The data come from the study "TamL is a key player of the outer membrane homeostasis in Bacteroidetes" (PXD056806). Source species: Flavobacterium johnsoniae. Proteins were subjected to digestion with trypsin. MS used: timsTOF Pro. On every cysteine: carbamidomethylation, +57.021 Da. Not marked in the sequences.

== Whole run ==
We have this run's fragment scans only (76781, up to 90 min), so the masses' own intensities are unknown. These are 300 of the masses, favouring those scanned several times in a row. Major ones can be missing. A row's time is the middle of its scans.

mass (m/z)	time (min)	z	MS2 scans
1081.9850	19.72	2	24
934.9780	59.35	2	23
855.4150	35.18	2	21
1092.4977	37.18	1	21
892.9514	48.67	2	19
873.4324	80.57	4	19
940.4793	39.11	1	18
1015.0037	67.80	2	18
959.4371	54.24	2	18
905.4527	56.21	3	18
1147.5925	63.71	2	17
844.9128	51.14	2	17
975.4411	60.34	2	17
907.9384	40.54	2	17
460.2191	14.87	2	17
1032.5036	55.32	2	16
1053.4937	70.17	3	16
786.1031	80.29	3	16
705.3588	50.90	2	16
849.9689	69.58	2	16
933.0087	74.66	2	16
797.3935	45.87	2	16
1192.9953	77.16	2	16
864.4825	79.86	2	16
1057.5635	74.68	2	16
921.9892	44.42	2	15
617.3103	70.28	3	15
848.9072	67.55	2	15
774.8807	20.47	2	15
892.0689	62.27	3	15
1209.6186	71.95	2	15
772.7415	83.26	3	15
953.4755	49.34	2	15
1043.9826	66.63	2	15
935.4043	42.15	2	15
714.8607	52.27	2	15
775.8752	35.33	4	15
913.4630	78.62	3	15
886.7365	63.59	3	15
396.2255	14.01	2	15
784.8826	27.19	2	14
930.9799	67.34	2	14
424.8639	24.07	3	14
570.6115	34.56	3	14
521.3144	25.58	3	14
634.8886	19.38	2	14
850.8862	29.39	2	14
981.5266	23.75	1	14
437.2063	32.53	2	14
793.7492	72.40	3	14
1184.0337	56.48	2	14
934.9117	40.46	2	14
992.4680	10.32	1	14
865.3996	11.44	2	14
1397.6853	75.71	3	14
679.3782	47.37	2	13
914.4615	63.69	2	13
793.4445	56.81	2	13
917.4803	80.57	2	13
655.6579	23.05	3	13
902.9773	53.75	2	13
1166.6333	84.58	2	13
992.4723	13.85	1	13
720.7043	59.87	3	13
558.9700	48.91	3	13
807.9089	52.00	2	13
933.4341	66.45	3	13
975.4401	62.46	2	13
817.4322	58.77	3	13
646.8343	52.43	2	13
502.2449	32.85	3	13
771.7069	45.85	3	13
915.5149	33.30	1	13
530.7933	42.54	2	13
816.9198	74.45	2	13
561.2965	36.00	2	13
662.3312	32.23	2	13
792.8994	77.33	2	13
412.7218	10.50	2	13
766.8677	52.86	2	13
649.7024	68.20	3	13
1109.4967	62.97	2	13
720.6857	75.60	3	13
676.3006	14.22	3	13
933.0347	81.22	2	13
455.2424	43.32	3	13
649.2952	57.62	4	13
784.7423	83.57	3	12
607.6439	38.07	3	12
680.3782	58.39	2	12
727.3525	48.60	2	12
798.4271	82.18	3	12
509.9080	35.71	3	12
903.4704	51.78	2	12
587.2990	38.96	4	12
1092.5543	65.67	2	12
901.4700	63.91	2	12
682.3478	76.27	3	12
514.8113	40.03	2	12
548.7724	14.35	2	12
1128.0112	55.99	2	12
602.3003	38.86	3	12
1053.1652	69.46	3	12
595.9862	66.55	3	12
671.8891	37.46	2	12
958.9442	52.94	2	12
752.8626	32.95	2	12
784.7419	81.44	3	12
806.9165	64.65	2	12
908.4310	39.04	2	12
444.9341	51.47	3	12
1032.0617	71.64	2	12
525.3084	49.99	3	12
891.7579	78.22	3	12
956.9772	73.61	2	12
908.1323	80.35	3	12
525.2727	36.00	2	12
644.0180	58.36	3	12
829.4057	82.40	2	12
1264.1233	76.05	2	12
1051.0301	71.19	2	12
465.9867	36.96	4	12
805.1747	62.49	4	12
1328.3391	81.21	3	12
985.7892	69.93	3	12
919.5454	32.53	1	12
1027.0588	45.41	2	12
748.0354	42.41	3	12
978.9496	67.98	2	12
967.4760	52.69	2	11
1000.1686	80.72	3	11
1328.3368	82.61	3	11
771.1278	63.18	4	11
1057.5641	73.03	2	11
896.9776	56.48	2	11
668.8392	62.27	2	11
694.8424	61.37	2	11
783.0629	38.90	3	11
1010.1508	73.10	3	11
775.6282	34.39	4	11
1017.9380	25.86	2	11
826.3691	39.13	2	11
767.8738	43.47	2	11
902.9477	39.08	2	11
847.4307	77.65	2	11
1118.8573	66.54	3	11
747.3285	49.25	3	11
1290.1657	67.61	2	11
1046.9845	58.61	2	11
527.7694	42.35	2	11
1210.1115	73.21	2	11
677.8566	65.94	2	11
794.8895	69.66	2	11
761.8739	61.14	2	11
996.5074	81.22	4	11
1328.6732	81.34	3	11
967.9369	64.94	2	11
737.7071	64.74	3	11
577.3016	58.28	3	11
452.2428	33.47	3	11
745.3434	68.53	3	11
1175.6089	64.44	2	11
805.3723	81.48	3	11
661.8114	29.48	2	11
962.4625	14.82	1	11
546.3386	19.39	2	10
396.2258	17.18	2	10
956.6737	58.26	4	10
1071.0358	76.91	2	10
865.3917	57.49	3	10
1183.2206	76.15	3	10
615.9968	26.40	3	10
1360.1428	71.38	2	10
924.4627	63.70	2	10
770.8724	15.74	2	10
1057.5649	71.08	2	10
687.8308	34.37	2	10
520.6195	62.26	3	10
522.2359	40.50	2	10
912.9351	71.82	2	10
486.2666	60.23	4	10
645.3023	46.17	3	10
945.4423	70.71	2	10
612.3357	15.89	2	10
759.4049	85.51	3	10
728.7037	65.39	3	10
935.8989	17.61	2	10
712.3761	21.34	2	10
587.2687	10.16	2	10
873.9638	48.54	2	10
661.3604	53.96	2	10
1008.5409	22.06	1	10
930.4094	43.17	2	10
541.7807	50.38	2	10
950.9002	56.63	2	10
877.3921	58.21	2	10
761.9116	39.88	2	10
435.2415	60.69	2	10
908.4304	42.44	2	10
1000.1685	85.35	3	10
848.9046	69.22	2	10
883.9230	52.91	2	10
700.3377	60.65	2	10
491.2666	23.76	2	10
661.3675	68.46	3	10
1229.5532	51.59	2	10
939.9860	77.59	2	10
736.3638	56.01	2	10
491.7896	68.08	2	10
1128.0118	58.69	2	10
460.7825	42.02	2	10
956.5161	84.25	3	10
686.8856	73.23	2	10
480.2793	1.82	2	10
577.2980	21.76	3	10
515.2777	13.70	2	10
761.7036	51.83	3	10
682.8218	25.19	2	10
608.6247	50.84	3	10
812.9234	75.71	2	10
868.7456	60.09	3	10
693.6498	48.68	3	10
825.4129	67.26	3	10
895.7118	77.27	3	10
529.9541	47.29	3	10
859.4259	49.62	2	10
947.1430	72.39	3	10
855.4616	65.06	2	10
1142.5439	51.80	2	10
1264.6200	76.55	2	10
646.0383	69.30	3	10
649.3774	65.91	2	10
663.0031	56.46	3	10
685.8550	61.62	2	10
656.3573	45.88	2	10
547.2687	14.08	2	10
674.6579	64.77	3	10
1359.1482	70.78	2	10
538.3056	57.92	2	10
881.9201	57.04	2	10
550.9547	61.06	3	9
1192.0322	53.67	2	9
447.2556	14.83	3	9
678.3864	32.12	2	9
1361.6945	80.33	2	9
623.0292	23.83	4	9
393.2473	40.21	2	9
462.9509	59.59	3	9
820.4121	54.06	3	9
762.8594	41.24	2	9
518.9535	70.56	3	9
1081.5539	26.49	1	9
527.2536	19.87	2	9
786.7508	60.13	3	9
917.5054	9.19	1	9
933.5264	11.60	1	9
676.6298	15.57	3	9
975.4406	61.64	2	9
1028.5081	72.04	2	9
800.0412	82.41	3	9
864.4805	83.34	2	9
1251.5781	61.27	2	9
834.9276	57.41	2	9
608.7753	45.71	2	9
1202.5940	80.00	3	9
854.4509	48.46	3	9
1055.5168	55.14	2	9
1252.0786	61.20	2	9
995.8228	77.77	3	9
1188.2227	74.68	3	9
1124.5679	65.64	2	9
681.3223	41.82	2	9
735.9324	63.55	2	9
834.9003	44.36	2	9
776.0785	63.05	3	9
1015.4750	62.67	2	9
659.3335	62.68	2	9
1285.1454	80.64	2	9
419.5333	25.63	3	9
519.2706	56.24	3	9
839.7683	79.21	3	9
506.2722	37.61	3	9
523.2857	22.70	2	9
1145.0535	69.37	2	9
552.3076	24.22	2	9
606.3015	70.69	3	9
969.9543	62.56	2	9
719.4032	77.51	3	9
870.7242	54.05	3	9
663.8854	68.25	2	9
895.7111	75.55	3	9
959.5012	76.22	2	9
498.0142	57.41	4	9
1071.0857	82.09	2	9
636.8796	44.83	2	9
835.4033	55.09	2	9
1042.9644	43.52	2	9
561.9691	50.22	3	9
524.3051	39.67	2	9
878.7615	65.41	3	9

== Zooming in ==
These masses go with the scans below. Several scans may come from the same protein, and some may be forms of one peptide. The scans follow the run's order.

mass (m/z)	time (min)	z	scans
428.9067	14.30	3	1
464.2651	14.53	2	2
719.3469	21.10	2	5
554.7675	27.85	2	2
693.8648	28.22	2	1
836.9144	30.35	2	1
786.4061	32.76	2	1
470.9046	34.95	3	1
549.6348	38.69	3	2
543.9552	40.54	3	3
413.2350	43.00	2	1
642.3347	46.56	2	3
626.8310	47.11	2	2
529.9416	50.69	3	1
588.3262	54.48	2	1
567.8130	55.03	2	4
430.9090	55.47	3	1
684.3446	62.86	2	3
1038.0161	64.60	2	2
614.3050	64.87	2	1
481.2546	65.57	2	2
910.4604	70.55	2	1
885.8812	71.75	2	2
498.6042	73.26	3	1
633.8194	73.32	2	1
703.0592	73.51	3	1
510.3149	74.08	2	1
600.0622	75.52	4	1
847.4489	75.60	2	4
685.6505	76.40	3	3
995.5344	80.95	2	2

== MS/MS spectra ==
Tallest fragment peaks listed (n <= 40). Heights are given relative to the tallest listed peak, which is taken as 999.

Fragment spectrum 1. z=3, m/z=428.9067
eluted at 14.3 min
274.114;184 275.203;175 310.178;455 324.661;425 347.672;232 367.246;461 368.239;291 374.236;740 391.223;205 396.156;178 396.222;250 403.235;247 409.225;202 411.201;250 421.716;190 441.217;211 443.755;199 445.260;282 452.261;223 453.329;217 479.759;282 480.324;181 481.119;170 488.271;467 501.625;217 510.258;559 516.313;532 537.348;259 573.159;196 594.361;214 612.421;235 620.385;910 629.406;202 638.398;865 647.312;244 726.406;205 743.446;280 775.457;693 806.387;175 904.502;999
Likeliest peptide: RPIIGTHEAYK (0.99)
Interpreted peaks: 310.178 y2 +YK, 510.258 y4 +EA, 647.312 y5 +H, 367.246 b3 +RPI, 480.324 b4 +I, 537.348 b5 +G, 638.398 b6 +T, 775.457 b7 +H, 904.502 b8 +E, 488.271 b9 2+ +A, 620.385 b6-H2O, 443.755 b8-H2O 2+, 479.759 b9-NH3 2+

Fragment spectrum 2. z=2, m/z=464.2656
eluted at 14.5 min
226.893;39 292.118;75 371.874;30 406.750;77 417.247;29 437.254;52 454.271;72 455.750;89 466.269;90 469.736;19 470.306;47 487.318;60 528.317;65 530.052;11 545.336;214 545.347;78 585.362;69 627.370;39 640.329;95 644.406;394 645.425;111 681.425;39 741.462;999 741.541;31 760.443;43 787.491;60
Likeliest peptide: DAPVKELR (0.99)
Interpreted peaks: 417.247 y3 +ELR, 545.336 y4 +K, 644.406 y5 +V, 741.462 y6 +P, 406.750 y7 2+ +A, 640.329 b6, 528.317 y4-NH3, 627.370 y5-NH3, 455.750 precursor-NH3 2+

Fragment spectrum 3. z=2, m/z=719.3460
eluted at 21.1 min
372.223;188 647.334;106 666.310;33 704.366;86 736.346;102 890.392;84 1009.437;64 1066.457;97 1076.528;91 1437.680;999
Likeliest peptide: DVFDSTKDTGPQK (0.90)
Interpreted peaks: 372.223 y3 +PQK, 1076.528 y10, 1009.437 b9, 1066.457 b10 +G, 890.392 b8-H2O, 1437.680 precursor

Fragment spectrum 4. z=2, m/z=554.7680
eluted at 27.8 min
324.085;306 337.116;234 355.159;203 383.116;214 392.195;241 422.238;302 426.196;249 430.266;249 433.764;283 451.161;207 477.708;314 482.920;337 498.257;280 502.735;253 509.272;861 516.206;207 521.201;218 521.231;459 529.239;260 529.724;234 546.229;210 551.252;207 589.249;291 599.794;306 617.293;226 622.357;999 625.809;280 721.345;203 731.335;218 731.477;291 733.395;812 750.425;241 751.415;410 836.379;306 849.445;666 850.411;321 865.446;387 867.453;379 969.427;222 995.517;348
Likeliest peptide: NEDQLSQFK (0.99)
Interpreted peaks: 422.238 y3 +QFK, 509.272 y4 +S, 622.357 y5 +L, 750.425 y6 +Q, 865.446 y7 +D, 733.395 y6-NH3

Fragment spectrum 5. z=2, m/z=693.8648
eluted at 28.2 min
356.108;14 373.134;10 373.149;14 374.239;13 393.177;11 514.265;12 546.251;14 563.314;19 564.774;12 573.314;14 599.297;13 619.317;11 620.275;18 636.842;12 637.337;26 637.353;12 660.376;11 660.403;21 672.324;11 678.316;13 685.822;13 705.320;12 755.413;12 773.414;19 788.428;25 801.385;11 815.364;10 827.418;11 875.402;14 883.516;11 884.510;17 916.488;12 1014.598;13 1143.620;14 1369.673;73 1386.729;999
Likeliest peptide: NEEILERENIK (0.90)
Interpreted peaks: 374.239 y3 +NIK, 788.428 y6 +ERE, 1014.598 y8 +IL, 1143.620 y9 +E, 636.842 y10 2+ +E, 373.134 b3 +NEE, 599.297 b5 +IL, 883.516 y7-H2O, 563.314 y9-H2O 2+, 356.108 b3-NH3

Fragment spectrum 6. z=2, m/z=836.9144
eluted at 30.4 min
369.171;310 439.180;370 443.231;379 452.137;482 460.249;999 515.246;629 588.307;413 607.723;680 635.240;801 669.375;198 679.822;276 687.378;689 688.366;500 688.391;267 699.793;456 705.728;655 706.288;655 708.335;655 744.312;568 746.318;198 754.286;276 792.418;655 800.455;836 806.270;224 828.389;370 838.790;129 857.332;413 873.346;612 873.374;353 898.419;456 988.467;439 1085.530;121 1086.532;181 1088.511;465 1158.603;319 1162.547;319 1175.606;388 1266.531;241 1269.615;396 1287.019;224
Likeliest peptide: SGLEQNDEIVQNAQK (0.99)
Interpreted peaks: 460.249 y4, 588.307 y5 +Q, 687.378 y6 +V, 800.455 y7 +I, 708.335 y12 2+, 515.246 b5, 744.312 b7 +ND, 873.346 b8 +E, 1085.530 b10 +IV, 443.231 y4-NH3, 1269.615 y11-NH3, 369.171 b4-H2O, 828.389 precursor-NH3 2+

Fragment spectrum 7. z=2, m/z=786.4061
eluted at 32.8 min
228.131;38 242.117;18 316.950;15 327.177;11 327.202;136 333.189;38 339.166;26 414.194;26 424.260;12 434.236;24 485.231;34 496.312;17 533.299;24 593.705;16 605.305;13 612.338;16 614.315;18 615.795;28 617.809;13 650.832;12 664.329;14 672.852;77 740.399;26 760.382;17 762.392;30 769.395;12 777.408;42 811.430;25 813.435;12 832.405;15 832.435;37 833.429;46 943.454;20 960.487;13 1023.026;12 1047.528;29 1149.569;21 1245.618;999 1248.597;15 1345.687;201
Likeliest peptide: unassigned

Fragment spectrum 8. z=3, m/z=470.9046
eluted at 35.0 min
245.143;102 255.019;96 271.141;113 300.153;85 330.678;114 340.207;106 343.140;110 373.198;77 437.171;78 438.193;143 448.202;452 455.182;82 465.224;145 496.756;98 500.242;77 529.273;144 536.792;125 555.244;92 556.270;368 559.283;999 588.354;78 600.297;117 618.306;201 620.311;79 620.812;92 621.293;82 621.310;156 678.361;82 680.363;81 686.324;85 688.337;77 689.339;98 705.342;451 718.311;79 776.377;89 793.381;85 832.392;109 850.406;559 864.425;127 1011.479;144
Likeliest peptide: SRIDSFSGIGDEK (0.90)
Interpreted peaks: 448.202 y4, 618.306 y6 +GI, 705.342 y7 +S, 559.283 b5, 793.381 b7 +FS, 850.406 b8 +G, 600.297 y6-H2O, 271.141 b5-H2O 2+, 688.337 b6-H2O, 832.392 b8-H2O, 465.224 precursor-NH3 3+

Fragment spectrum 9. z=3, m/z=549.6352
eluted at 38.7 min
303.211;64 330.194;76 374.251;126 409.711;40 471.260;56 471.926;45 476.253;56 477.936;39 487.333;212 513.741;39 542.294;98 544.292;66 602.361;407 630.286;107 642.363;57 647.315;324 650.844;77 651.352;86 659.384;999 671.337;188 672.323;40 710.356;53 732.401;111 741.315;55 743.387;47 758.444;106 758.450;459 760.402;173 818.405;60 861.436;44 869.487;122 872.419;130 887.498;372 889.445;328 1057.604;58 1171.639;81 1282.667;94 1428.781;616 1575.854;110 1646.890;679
Likeliest peptide: AFKENGIEVGDIAKR (0.99)
Interpreted peaks: 303.211 y2 +KR, 374.251 y3 +A, 487.333 y4 +I, 602.361 y5 +D, 659.384 y6 +G, 330.194 y6 2+, 758.450 y7 +V, 887.498 y8 +E, 1057.604 y10 +GI, 1171.639 y11 +N, 650.844 y12 2+ +E, 1428.781 y13 +K, 1575.854 y14 +F, 476.253 b4, 647.315 b6 +NG, 760.402 b7 +I, 889.445 b8 +E, 642.363 y6-NH3, 869.487 y8-H2O, 1282.667 y12-H2O, 630.286 b6-NH3, 872.419 b8-NH3, 732.401 a7, 1646.890 precursor

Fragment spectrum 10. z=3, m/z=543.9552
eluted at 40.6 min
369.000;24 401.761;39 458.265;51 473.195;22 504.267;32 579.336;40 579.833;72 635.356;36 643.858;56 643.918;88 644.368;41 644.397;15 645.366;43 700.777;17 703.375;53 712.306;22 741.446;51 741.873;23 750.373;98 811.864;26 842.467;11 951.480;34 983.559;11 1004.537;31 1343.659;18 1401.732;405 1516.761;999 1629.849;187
Likeliest peptide: IDDEEIDRDIIKR (0.99)
Interpreted peaks: 579.336 y9 2+, 643.858 y10 2+ +E, 1401.732 y11 +D, 1516.761 y12 +D, 750.373 y12-NH3 2+, 1629.849 precursor

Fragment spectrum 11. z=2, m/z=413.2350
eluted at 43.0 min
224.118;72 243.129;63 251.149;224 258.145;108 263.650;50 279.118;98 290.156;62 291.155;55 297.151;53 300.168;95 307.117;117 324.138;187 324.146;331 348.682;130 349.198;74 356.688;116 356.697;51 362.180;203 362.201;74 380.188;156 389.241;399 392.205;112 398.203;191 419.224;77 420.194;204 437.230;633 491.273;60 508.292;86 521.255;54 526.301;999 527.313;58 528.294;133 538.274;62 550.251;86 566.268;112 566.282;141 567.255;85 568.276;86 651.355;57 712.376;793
Likeliest peptide: LWHITGV (0.70); else other (0.30)
Interpreted peaks: 389.241 y4, 526.301 y5 +H, 263.650 y5 2+, 712.376 y6 +W, 356.688 y6 2+, 300.168 b2 +LW, 437.230 b3 +H, 651.355 b5 +IT, 258.145 y3-H2O, 508.292 y5-H2O, 419.224 b3-H2O, 251.149 int HI, 324.146 int WH, 538.274 int WHIT

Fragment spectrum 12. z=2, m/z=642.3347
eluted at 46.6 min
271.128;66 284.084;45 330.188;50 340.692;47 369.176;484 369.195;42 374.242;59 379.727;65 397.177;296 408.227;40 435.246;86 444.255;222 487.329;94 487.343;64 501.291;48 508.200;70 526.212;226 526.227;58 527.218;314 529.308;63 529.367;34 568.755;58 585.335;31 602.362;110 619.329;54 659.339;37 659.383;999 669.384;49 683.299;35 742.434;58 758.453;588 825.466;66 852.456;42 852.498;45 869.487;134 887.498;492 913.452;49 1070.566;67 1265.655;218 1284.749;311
Compared with scan 9, this peptide measures about 363.23 Da lighter. Recurring here: scan 9's y4, y5, y6, y7 and y8. Moved by the same mass: scan 9's b6 to 284.084 (b3 here), b7 to 397.177 (b4 here), b8 to 526.212 (b5 here).
Likeliest peptide: EN(-nh3)GIEVGDIAKR (0.75); else other (0.25)
Interpreted peaks: 487.329 y4, 602.362 y5 +D, 659.383 y6 +G, 758.453 y7 +V, 379.727 y7 2+, 887.498 y8 +E, 444.255 y8 2+, 529.308 y10 2+ +GI, 284.084 b3 +EN(-nh3)G, 397.177 b4 +I, 526.212 b5 +E, 585.335 y5-NH3, 869.487 y8-H2O, 435.246 y8-H2O 2+, 508.200 b5-H2O, 369.176 a4

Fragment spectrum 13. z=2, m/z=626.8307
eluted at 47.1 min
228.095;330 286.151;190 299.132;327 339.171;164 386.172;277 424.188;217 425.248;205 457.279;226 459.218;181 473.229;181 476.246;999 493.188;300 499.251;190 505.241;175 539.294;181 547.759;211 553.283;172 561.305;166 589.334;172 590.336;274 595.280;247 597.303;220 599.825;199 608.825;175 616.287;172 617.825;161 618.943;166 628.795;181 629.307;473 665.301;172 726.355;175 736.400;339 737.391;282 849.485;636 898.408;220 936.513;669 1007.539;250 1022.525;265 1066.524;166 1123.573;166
Likeliest peptide: TGSASLFLGNGTK (0.99)
Interpreted peaks: 476.246 y5, 589.334 y6 +L, 736.400 y7 +F, 849.485 y8 +L, 425.248 y8 2+, 936.513 y9 +S, 1007.539 y10 +A, 459.218 y5-NH3, 228.095 b3-H2O, 299.132 b4-H2O, 386.172 b5-H2O, 499.251 b6-H2O, 617.825 precursor-H2O 2+

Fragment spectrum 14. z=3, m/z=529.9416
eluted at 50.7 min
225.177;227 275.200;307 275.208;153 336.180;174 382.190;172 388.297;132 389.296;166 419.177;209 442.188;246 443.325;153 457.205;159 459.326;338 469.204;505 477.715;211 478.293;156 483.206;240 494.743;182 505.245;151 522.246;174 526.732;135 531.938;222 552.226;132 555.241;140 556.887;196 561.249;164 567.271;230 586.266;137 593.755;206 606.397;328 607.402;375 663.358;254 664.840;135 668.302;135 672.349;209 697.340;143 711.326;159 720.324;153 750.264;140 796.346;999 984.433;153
Likeliest peptide: MLHNANDWFAIKK (0.99)
Interpreted peaks: 275.208 y2 +KK, 388.297 y3 +I, 459.326 y4 +A, 606.397 y5 +F, 672.349 y11 2+, 382.190 b3 +MLH, 567.271 b5 +NA, 796.346 b7 +ND, 483.206 b8-NH3 2+

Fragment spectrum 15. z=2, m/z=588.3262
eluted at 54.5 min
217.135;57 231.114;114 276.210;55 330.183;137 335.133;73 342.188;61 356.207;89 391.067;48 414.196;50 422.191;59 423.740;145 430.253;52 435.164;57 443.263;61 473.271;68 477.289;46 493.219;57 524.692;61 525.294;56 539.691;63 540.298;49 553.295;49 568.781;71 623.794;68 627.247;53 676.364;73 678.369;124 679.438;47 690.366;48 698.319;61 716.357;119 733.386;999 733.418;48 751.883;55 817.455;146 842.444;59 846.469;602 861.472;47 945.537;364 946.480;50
Likeliest peptide: VMVIGAETLSR (0.90)
Interpreted peaks: 676.364 y6, 733.386 y7 +G, 846.469 y8 +I, 423.740 y8 2+, 945.537 y9 +V, 473.271 y9 2+, 231.114 b2 +VM, 330.183 b3 +V, 443.263 b4 +I, 716.357 y7-NH3

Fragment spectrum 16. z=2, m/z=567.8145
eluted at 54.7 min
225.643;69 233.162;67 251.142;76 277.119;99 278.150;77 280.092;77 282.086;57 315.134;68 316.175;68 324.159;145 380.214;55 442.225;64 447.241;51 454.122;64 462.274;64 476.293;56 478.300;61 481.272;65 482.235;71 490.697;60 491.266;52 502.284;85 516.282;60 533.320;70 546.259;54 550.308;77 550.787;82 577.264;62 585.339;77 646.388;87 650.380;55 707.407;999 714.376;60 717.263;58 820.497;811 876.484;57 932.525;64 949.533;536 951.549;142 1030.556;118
Likeliest peptide: NAEIGTAFLAK (0.99)
Interpreted peaks: 478.300 y4, 650.380 y6 +TA, 707.407 y7 +G, 820.497 y8 +I, 949.533 y9 +E, 315.134 b3 +NAE, 932.525 y9-NH3, 502.284 y10-NH3 2+

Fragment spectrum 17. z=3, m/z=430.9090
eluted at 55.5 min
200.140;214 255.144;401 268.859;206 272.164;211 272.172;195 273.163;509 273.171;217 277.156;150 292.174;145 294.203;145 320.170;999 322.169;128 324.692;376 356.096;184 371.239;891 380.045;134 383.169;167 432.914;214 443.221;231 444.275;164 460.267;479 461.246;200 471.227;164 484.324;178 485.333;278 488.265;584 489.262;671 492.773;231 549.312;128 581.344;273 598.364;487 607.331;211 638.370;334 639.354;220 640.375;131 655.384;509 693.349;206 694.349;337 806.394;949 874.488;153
Likeliest peptide: RYPAFGNLVPR selected as M+1 (0.90)
Interpreted peaks: 272.172 y2 +PR, 371.239 y3 +V, 484.324 y4 +L, 598.364 y5 +N, 655.384 y6 +G, 320.170 b2 +RY, 488.265 b4 +PA, 806.394 b7 +FGN, 255.144 y2-NH3, 581.344 y5-NH3, 638.370 y6-NH3, 471.227 b4-NH3, 292.174 a2, 460.267 a4

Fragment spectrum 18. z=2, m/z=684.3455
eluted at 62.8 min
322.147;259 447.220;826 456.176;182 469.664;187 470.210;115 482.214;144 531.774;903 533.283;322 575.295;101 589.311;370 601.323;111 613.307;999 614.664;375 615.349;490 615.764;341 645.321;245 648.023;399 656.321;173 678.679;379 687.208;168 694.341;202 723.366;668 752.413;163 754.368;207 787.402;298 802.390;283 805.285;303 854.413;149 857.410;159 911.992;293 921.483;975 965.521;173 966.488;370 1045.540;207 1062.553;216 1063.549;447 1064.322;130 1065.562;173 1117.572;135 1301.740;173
Likeliest peptide: AAYPLEYIADNK (0.90)
Interpreted peaks: 447.220 y4, 723.366 y6 +YI, 1062.553 y9 +PLE, 531.774 y9 2+, 613.307 y10 2+ +Y, 645.321 b6, 921.483 b8 +YI

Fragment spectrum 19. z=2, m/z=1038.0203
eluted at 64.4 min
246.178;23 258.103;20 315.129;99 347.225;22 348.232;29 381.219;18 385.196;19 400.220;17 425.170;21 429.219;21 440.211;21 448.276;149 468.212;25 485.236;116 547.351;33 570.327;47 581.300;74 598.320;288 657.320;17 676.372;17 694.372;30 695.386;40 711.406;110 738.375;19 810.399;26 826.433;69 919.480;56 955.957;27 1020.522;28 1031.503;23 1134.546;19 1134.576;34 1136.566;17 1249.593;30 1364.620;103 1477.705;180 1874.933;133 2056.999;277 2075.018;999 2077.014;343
Likeliest peptide: not identified

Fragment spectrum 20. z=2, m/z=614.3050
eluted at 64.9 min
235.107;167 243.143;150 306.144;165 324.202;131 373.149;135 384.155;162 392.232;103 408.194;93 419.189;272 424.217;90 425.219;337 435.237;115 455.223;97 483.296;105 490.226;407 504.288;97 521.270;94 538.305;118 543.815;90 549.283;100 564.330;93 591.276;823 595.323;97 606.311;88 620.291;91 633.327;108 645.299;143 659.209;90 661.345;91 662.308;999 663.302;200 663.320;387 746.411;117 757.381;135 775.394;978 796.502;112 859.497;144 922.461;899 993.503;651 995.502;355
Likeliest peptide: SFAFLATAEDR (0.99)
Interpreted peaks: 419.189 y3 +EDR, 490.226 y4 +A, 591.276 y5 +T, 662.308 y6 +A, 775.394 y7 +L, 922.461 y8 +F, 993.503 y9 +A, 235.107 b2 +SF, 306.144 b3 +A, 757.381 y7-H2O
Looks chimeric with: AAGAVILEPIM(ox)K, 2+, precursor 614.86. Ions: 483.296 b6, 504.288 y4, 633.327 y5, 746.411 y6, 859.497 y7

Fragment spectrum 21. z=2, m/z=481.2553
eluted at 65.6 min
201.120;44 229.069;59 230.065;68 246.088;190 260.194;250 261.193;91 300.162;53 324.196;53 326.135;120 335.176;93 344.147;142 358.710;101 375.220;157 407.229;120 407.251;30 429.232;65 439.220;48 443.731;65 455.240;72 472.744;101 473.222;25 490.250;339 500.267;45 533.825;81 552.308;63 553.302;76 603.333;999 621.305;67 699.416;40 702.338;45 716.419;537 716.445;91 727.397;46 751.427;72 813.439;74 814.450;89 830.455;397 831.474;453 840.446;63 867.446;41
Likeliest peptide: MNILDDLK (0.99)
Interpreted peaks: 260.194 y2 +LK, 375.220 y3 +D, 490.250 y4 +D, 603.333 y5 +L, 716.419 y6 +I, 358.710 y6 2+, 830.455 y7 +N, 246.088 b2 +MN, 473.222 y4-NH3, 472.744 precursor-NH3 2+

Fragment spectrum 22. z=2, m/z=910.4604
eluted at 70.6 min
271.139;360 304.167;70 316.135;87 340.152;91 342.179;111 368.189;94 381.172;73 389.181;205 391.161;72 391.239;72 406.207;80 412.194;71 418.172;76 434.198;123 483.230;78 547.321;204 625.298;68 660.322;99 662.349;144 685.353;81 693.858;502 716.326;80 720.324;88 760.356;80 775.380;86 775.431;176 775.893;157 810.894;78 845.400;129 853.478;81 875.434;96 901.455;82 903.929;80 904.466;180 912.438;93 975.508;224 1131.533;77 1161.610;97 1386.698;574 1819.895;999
Likeliest peptide: AQAYPQWAEIDGTLTR (0.90)
Interpreted peaks: 547.321 y5, 662.349 y6 +D, 775.431 y7 +I, 904.466 y8 +E, 975.508 y9 +A, 1161.610 y10 +W, 1386.698 y12 +PQ, 693.858 y12 2+, 775.380 y13 2+ +Y, 810.894 y14 2+ +A, 271.139 b3 +AQA, 434.198 b4 +Y, 845.400 b7 +PQW, 685.353 y12-NH3 2+, 406.207 a4, 901.455 precursor-H2O 2+, 1819.895 precursor, 389.181 int YPQ, 412.194 int PQW

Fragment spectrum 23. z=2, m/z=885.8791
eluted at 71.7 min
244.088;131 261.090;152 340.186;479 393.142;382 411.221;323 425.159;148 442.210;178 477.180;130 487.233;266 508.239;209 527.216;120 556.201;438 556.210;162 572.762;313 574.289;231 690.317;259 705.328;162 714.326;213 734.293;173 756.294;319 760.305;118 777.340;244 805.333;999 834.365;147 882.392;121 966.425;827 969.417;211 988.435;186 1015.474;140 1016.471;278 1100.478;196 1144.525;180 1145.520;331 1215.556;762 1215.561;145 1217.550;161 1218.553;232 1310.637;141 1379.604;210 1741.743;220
Likeliest peptide: NLVCSCAPIEAYMEN (0.99)
Interpreted peaks: 393.142 y3 +MEN, 556.210 y4 +Y, 756.294 y6 +EA, 966.425 y8 +PI, 487.233 b4, 734.293 b6 +SC, 805.333 b7 +A, 1015.474 b9 +PI, 1144.525 b10 +E, 1215.556 b11 +A, 777.340 a7, 340.186 int PIE, 442.210 int CAPI, 574.289 int PIEAY, 705.328 int PIEAYM

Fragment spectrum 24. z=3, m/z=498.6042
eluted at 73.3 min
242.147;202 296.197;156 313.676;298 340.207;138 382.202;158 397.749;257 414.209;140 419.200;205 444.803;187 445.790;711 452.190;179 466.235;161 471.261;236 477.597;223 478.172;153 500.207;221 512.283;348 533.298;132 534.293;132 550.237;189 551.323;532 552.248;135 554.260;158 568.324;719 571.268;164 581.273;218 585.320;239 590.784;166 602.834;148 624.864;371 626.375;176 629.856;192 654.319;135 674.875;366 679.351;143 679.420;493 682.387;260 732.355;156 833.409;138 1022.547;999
Likeliest peptide: MNILDDLKLQYK (0.90)
Interpreted peaks: 551.323 y4, 679.420 y5 +K, 340.207 y5 2+, 1022.547 y8 +DDL, 568.324 y9 2+ +L, 624.864 y10 2+ +I, 534.293 y4-NH3

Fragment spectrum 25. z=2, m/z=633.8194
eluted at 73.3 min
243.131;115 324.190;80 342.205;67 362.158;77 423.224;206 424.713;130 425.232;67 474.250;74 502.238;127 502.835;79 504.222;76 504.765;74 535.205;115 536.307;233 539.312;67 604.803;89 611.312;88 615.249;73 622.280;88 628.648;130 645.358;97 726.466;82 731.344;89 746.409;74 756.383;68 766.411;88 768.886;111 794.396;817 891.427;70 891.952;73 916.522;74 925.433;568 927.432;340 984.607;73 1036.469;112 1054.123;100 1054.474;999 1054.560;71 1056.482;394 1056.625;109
Likeliest peptide: VLEMEELFEK (0.99)
Interpreted peaks: 423.224 y3 +FEK, 536.307 y4 +L, 794.396 y6 +EE, 925.433 y7 +M, 1054.474 y8 +E, 342.205 b3 +VLE, 1036.469 y8-H2O, 324.190 b3-H2O

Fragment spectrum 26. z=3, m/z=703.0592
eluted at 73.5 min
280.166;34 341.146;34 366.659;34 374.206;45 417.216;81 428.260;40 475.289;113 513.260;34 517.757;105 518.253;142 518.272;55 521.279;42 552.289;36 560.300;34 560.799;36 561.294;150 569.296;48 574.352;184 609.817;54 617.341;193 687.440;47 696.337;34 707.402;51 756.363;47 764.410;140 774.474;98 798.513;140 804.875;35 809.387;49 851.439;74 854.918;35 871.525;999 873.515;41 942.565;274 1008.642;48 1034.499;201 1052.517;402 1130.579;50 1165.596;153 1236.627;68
Likeliest peptide: SRPYLFSNSLAPSIVGASIK (0.99)
Interpreted peaks: 475.289 y5, 574.352 y6 +V, 687.440 y7 +I, 774.474 y8 +S, 871.525 y9 +P, 942.565 y10 +A, 617.341 b5, 764.410 b6 +F, 851.439 b7 +S, 1052.517 b9 +NS, 1165.596 b10 +L, 1236.627 b11 +A, 417.216 b7-H2O 2+, 1034.499 b9-H2O, 517.757 b9-H2O 2+, 518.253 b9-NH3 2+, 609.817 b11-H2O 2+, 374.206 int PYL, 521.279 int PYLF

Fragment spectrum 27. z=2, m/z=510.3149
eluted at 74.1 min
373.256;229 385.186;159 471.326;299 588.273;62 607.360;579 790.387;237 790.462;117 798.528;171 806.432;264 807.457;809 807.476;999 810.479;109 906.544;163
Likeliest peptide: IVSLFSVVR (0.99)
Interpreted peaks: 373.256 y3 +VVR, 607.360 y5 +FS, 807.476 y7 +SL, 906.544 y8 +V

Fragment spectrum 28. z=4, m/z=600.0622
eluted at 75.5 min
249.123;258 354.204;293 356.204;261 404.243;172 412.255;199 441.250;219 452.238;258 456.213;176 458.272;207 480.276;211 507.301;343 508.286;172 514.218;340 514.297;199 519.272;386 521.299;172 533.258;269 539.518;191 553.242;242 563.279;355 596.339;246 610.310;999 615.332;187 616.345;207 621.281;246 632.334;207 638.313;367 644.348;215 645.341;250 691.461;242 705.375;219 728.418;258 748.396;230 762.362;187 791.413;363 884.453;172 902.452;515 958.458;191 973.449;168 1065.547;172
Likeliest peptide: EKAAYPLEYIADNKFWPSVR (0.90)
Interpreted peaks: 458.272 y4, 644.348 y5 +W, 791.413 y6 +F, 610.310 y10 2+, 748.396 y12 2+ +YI, 563.279 b5, 902.452 b8 +PLE, 533.258 b9 2+ +Y, 441.250 y4-NH3, 884.453 b8-H2O

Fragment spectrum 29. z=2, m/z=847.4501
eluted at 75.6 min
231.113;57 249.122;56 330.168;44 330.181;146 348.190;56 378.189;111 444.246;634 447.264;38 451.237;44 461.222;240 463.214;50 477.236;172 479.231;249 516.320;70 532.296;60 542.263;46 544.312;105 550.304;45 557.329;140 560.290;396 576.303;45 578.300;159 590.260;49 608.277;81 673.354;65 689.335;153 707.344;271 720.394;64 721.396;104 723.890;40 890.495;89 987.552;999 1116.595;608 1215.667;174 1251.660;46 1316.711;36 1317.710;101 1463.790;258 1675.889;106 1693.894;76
Likeliest peptide: not identified

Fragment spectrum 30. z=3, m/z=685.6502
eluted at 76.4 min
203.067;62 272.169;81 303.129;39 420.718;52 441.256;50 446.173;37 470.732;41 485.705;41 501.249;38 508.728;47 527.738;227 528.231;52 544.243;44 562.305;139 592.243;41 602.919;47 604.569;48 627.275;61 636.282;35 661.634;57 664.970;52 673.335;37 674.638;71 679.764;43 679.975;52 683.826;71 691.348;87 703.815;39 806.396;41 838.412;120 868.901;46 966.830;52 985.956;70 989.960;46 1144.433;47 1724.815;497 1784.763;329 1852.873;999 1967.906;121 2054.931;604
Likeliest peptide: SDGANMLHLDYFEGLMNK (0.90)
Interpreted peaks: 562.305 y5, 691.348 y6 +E, 838.412 y7 +F, 501.249 y8 2+ +Y, 683.826 y11 2+ +HLD, 1724.815 y14 +NML, 1852.873 y16 +GA, 1967.906 y17 +D, 203.067 b2 +SD, 527.738 b10 2+, 673.335 y6-H2O, 679.975 precursor-NH3 3+, 2054.931 precursor

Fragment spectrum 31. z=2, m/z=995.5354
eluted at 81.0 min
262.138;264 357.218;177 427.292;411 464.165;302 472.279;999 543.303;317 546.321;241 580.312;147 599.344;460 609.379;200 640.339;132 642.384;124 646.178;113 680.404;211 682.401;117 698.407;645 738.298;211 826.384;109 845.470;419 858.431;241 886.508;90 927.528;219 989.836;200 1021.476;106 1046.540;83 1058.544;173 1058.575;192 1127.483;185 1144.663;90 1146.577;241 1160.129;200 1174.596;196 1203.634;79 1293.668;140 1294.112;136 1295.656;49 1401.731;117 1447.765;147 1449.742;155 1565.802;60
Likeliest peptide: LIVTDGVFSMDGLVAPLDK (0.99)
Interpreted peaks: 262.138 y2 +DK, 472.279 y4 +PL, 543.303 y5 +A, 642.384 y6 +V, 927.528 y9 +DGL, 1058.544 y10 +M, 427.292 b4, 599.344 b6 +DG, 698.407 b7 +V, 845.470 b8 +F, 1447.765 b14, 357.218 y3-H2O, 680.404 b7-H2O

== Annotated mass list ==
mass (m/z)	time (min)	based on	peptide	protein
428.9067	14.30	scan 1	RPIIGTHEAYK	FAD dependent oxidoreductase (A5FIT3)
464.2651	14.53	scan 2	DAPVKELR	Multicopper oxidase, type 3 (A5FNJ2)
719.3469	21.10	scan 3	DVFDSTKDTGPQK	Peptidyl-prolyl cis-trans isomerase (A5FCZ3)
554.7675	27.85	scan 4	NEDQLSQFK	Multicopper oxidase, type 3 (A5FNJ2)
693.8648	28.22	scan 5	NEEILERENIK	DUF4272 domain-containing protein (A5FCI8)
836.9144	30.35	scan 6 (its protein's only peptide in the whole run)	SGLEQNDEIVQNAQK	UDP-glycosyltransferase (A5FN72) (rests on one peptide)
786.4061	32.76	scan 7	unassigned	-
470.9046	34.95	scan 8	SRIDSFSGIGDEK	3-deoxy-8-phosphooctulonate synthase (A0A1M5M6D2)
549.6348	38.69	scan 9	AFKENGIEVGDIAKR	gcvP
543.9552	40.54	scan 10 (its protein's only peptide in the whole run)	IDDEEIDRDIIKR	Threonine/homoserine/homoserine lactone efflux protein (A0A1M5HMX6) (rests on one peptide)
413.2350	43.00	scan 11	LWHITGV (uncertain)	Membrane associated serine protease, rhomboid family (A0A1M5KS54), if the peptide is right
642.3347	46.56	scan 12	EN(-nh3)GIEVGDIAKR (uncertain)	gcvP, if the peptide is right
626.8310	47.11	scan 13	TGSASLFLGNGTK	Multicopper oxidase, type 3 (A5FNJ2)
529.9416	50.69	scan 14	MLHNANDWFAIKK	Multicopper oxidase, type 3 (A5FNJ2)
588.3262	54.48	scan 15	VMVIGAETLSR	Beta-ketoacyl-acyl-carrier-protein synthase I (A5FMT1)
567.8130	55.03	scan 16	NAEIGTAFLAK	Peptidyl-prolyl cis-trans isomerase (A5FCZ3)
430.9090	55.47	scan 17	RYPAFGNLVPR selected as M+1	succinate dehydrogenase (A0A1M5S6G5)
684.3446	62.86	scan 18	AAYPLEYIADNK	gcvP
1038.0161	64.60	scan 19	unassigned	-
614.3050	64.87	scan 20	SFAFLATAEDR	Multicopper oxidase, type 3 (A5FNJ2)
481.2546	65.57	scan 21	MNILDDLK	Membrane associated serine protease, rhomboid family (A0A1M5KS54)
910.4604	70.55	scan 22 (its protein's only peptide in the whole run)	AQAYPQWAEIDGTLTR	Por secretion system C-terminal sorting domain-containing protein (A0A1M5TRU0) (rests on one peptide)
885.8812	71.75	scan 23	NLVCSCAPIEAYMEN	gcvP
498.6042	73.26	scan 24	MNILDDLKLQYK	Membrane associated serine protease, rhomboid family (A0A1M5KS54)
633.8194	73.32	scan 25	VLEMEELFEK	DEAD/DEAH box helicase (A0A1M5JNT8)
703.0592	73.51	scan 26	SRPYLFSNSLAPSIVGASIK	kbl
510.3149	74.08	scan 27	IVSLFSVVR	4-hydroxybenzoate polyprenyltransferase (A0A1M6QNU4)
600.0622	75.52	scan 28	EKAAYPLEYIADNKFWPSVR	gcvP
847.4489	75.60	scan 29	unassigned	-
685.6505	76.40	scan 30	SDGANMLHLDYFEGLMNK	3-deoxy-8-phosphooctulonate synthase (A0A1M5M6D2)
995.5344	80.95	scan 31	LIVTDGVFSMDGLVAPLDK	kbl

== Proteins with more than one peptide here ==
- Scans 2, 4, 13, 14 and 20: 5 peptides of Multicopper oxidase, type 3 (Fjoh_0192, A5FNJ2). These scans cover residues 174-186, 231-239, 304-327 and 429-436 of its 746 residues.
- Scans 3 and 16: 2 peptides of Peptidyl-prolyl cis-trans isomerase (Fjoh_3911, A5FCZ3). These scans cover residues 83-93 and 138-150 of its 208 residues.
- Scans 8 and 30: 2 peptides of 3-deoxy-8-phosphooctulonate synthase (SAMN05444388_10462, A0A1M5M6D2). These scans cover residues 73-85 and 255-272 of its 283 residues.
- Scans 9, 18, 23 and 28: 4 peptides of Glycine dehydrogenase (decarboxylating) (gcvP, A5FMT0). These scans cover residues 812-826, 906-925 and 935-949 of its 949 residues. Scan 12 may belong here too.
- Scans 21 and 24: 2 peptides of Membrane associated serine protease, rhomboid family (SAMN05444388_103192, A0A1M5KS54). These scans cover residues 1-12 of its 287 residues. Scan 11 may belong here too.
- Scans 26 and 31: 2 peptides of 2-amino-3-ketobutyrate coenzyme A ligase (kbl, A5FM40). These scans cover residues 177-195 and 268-287 of its 397 residues.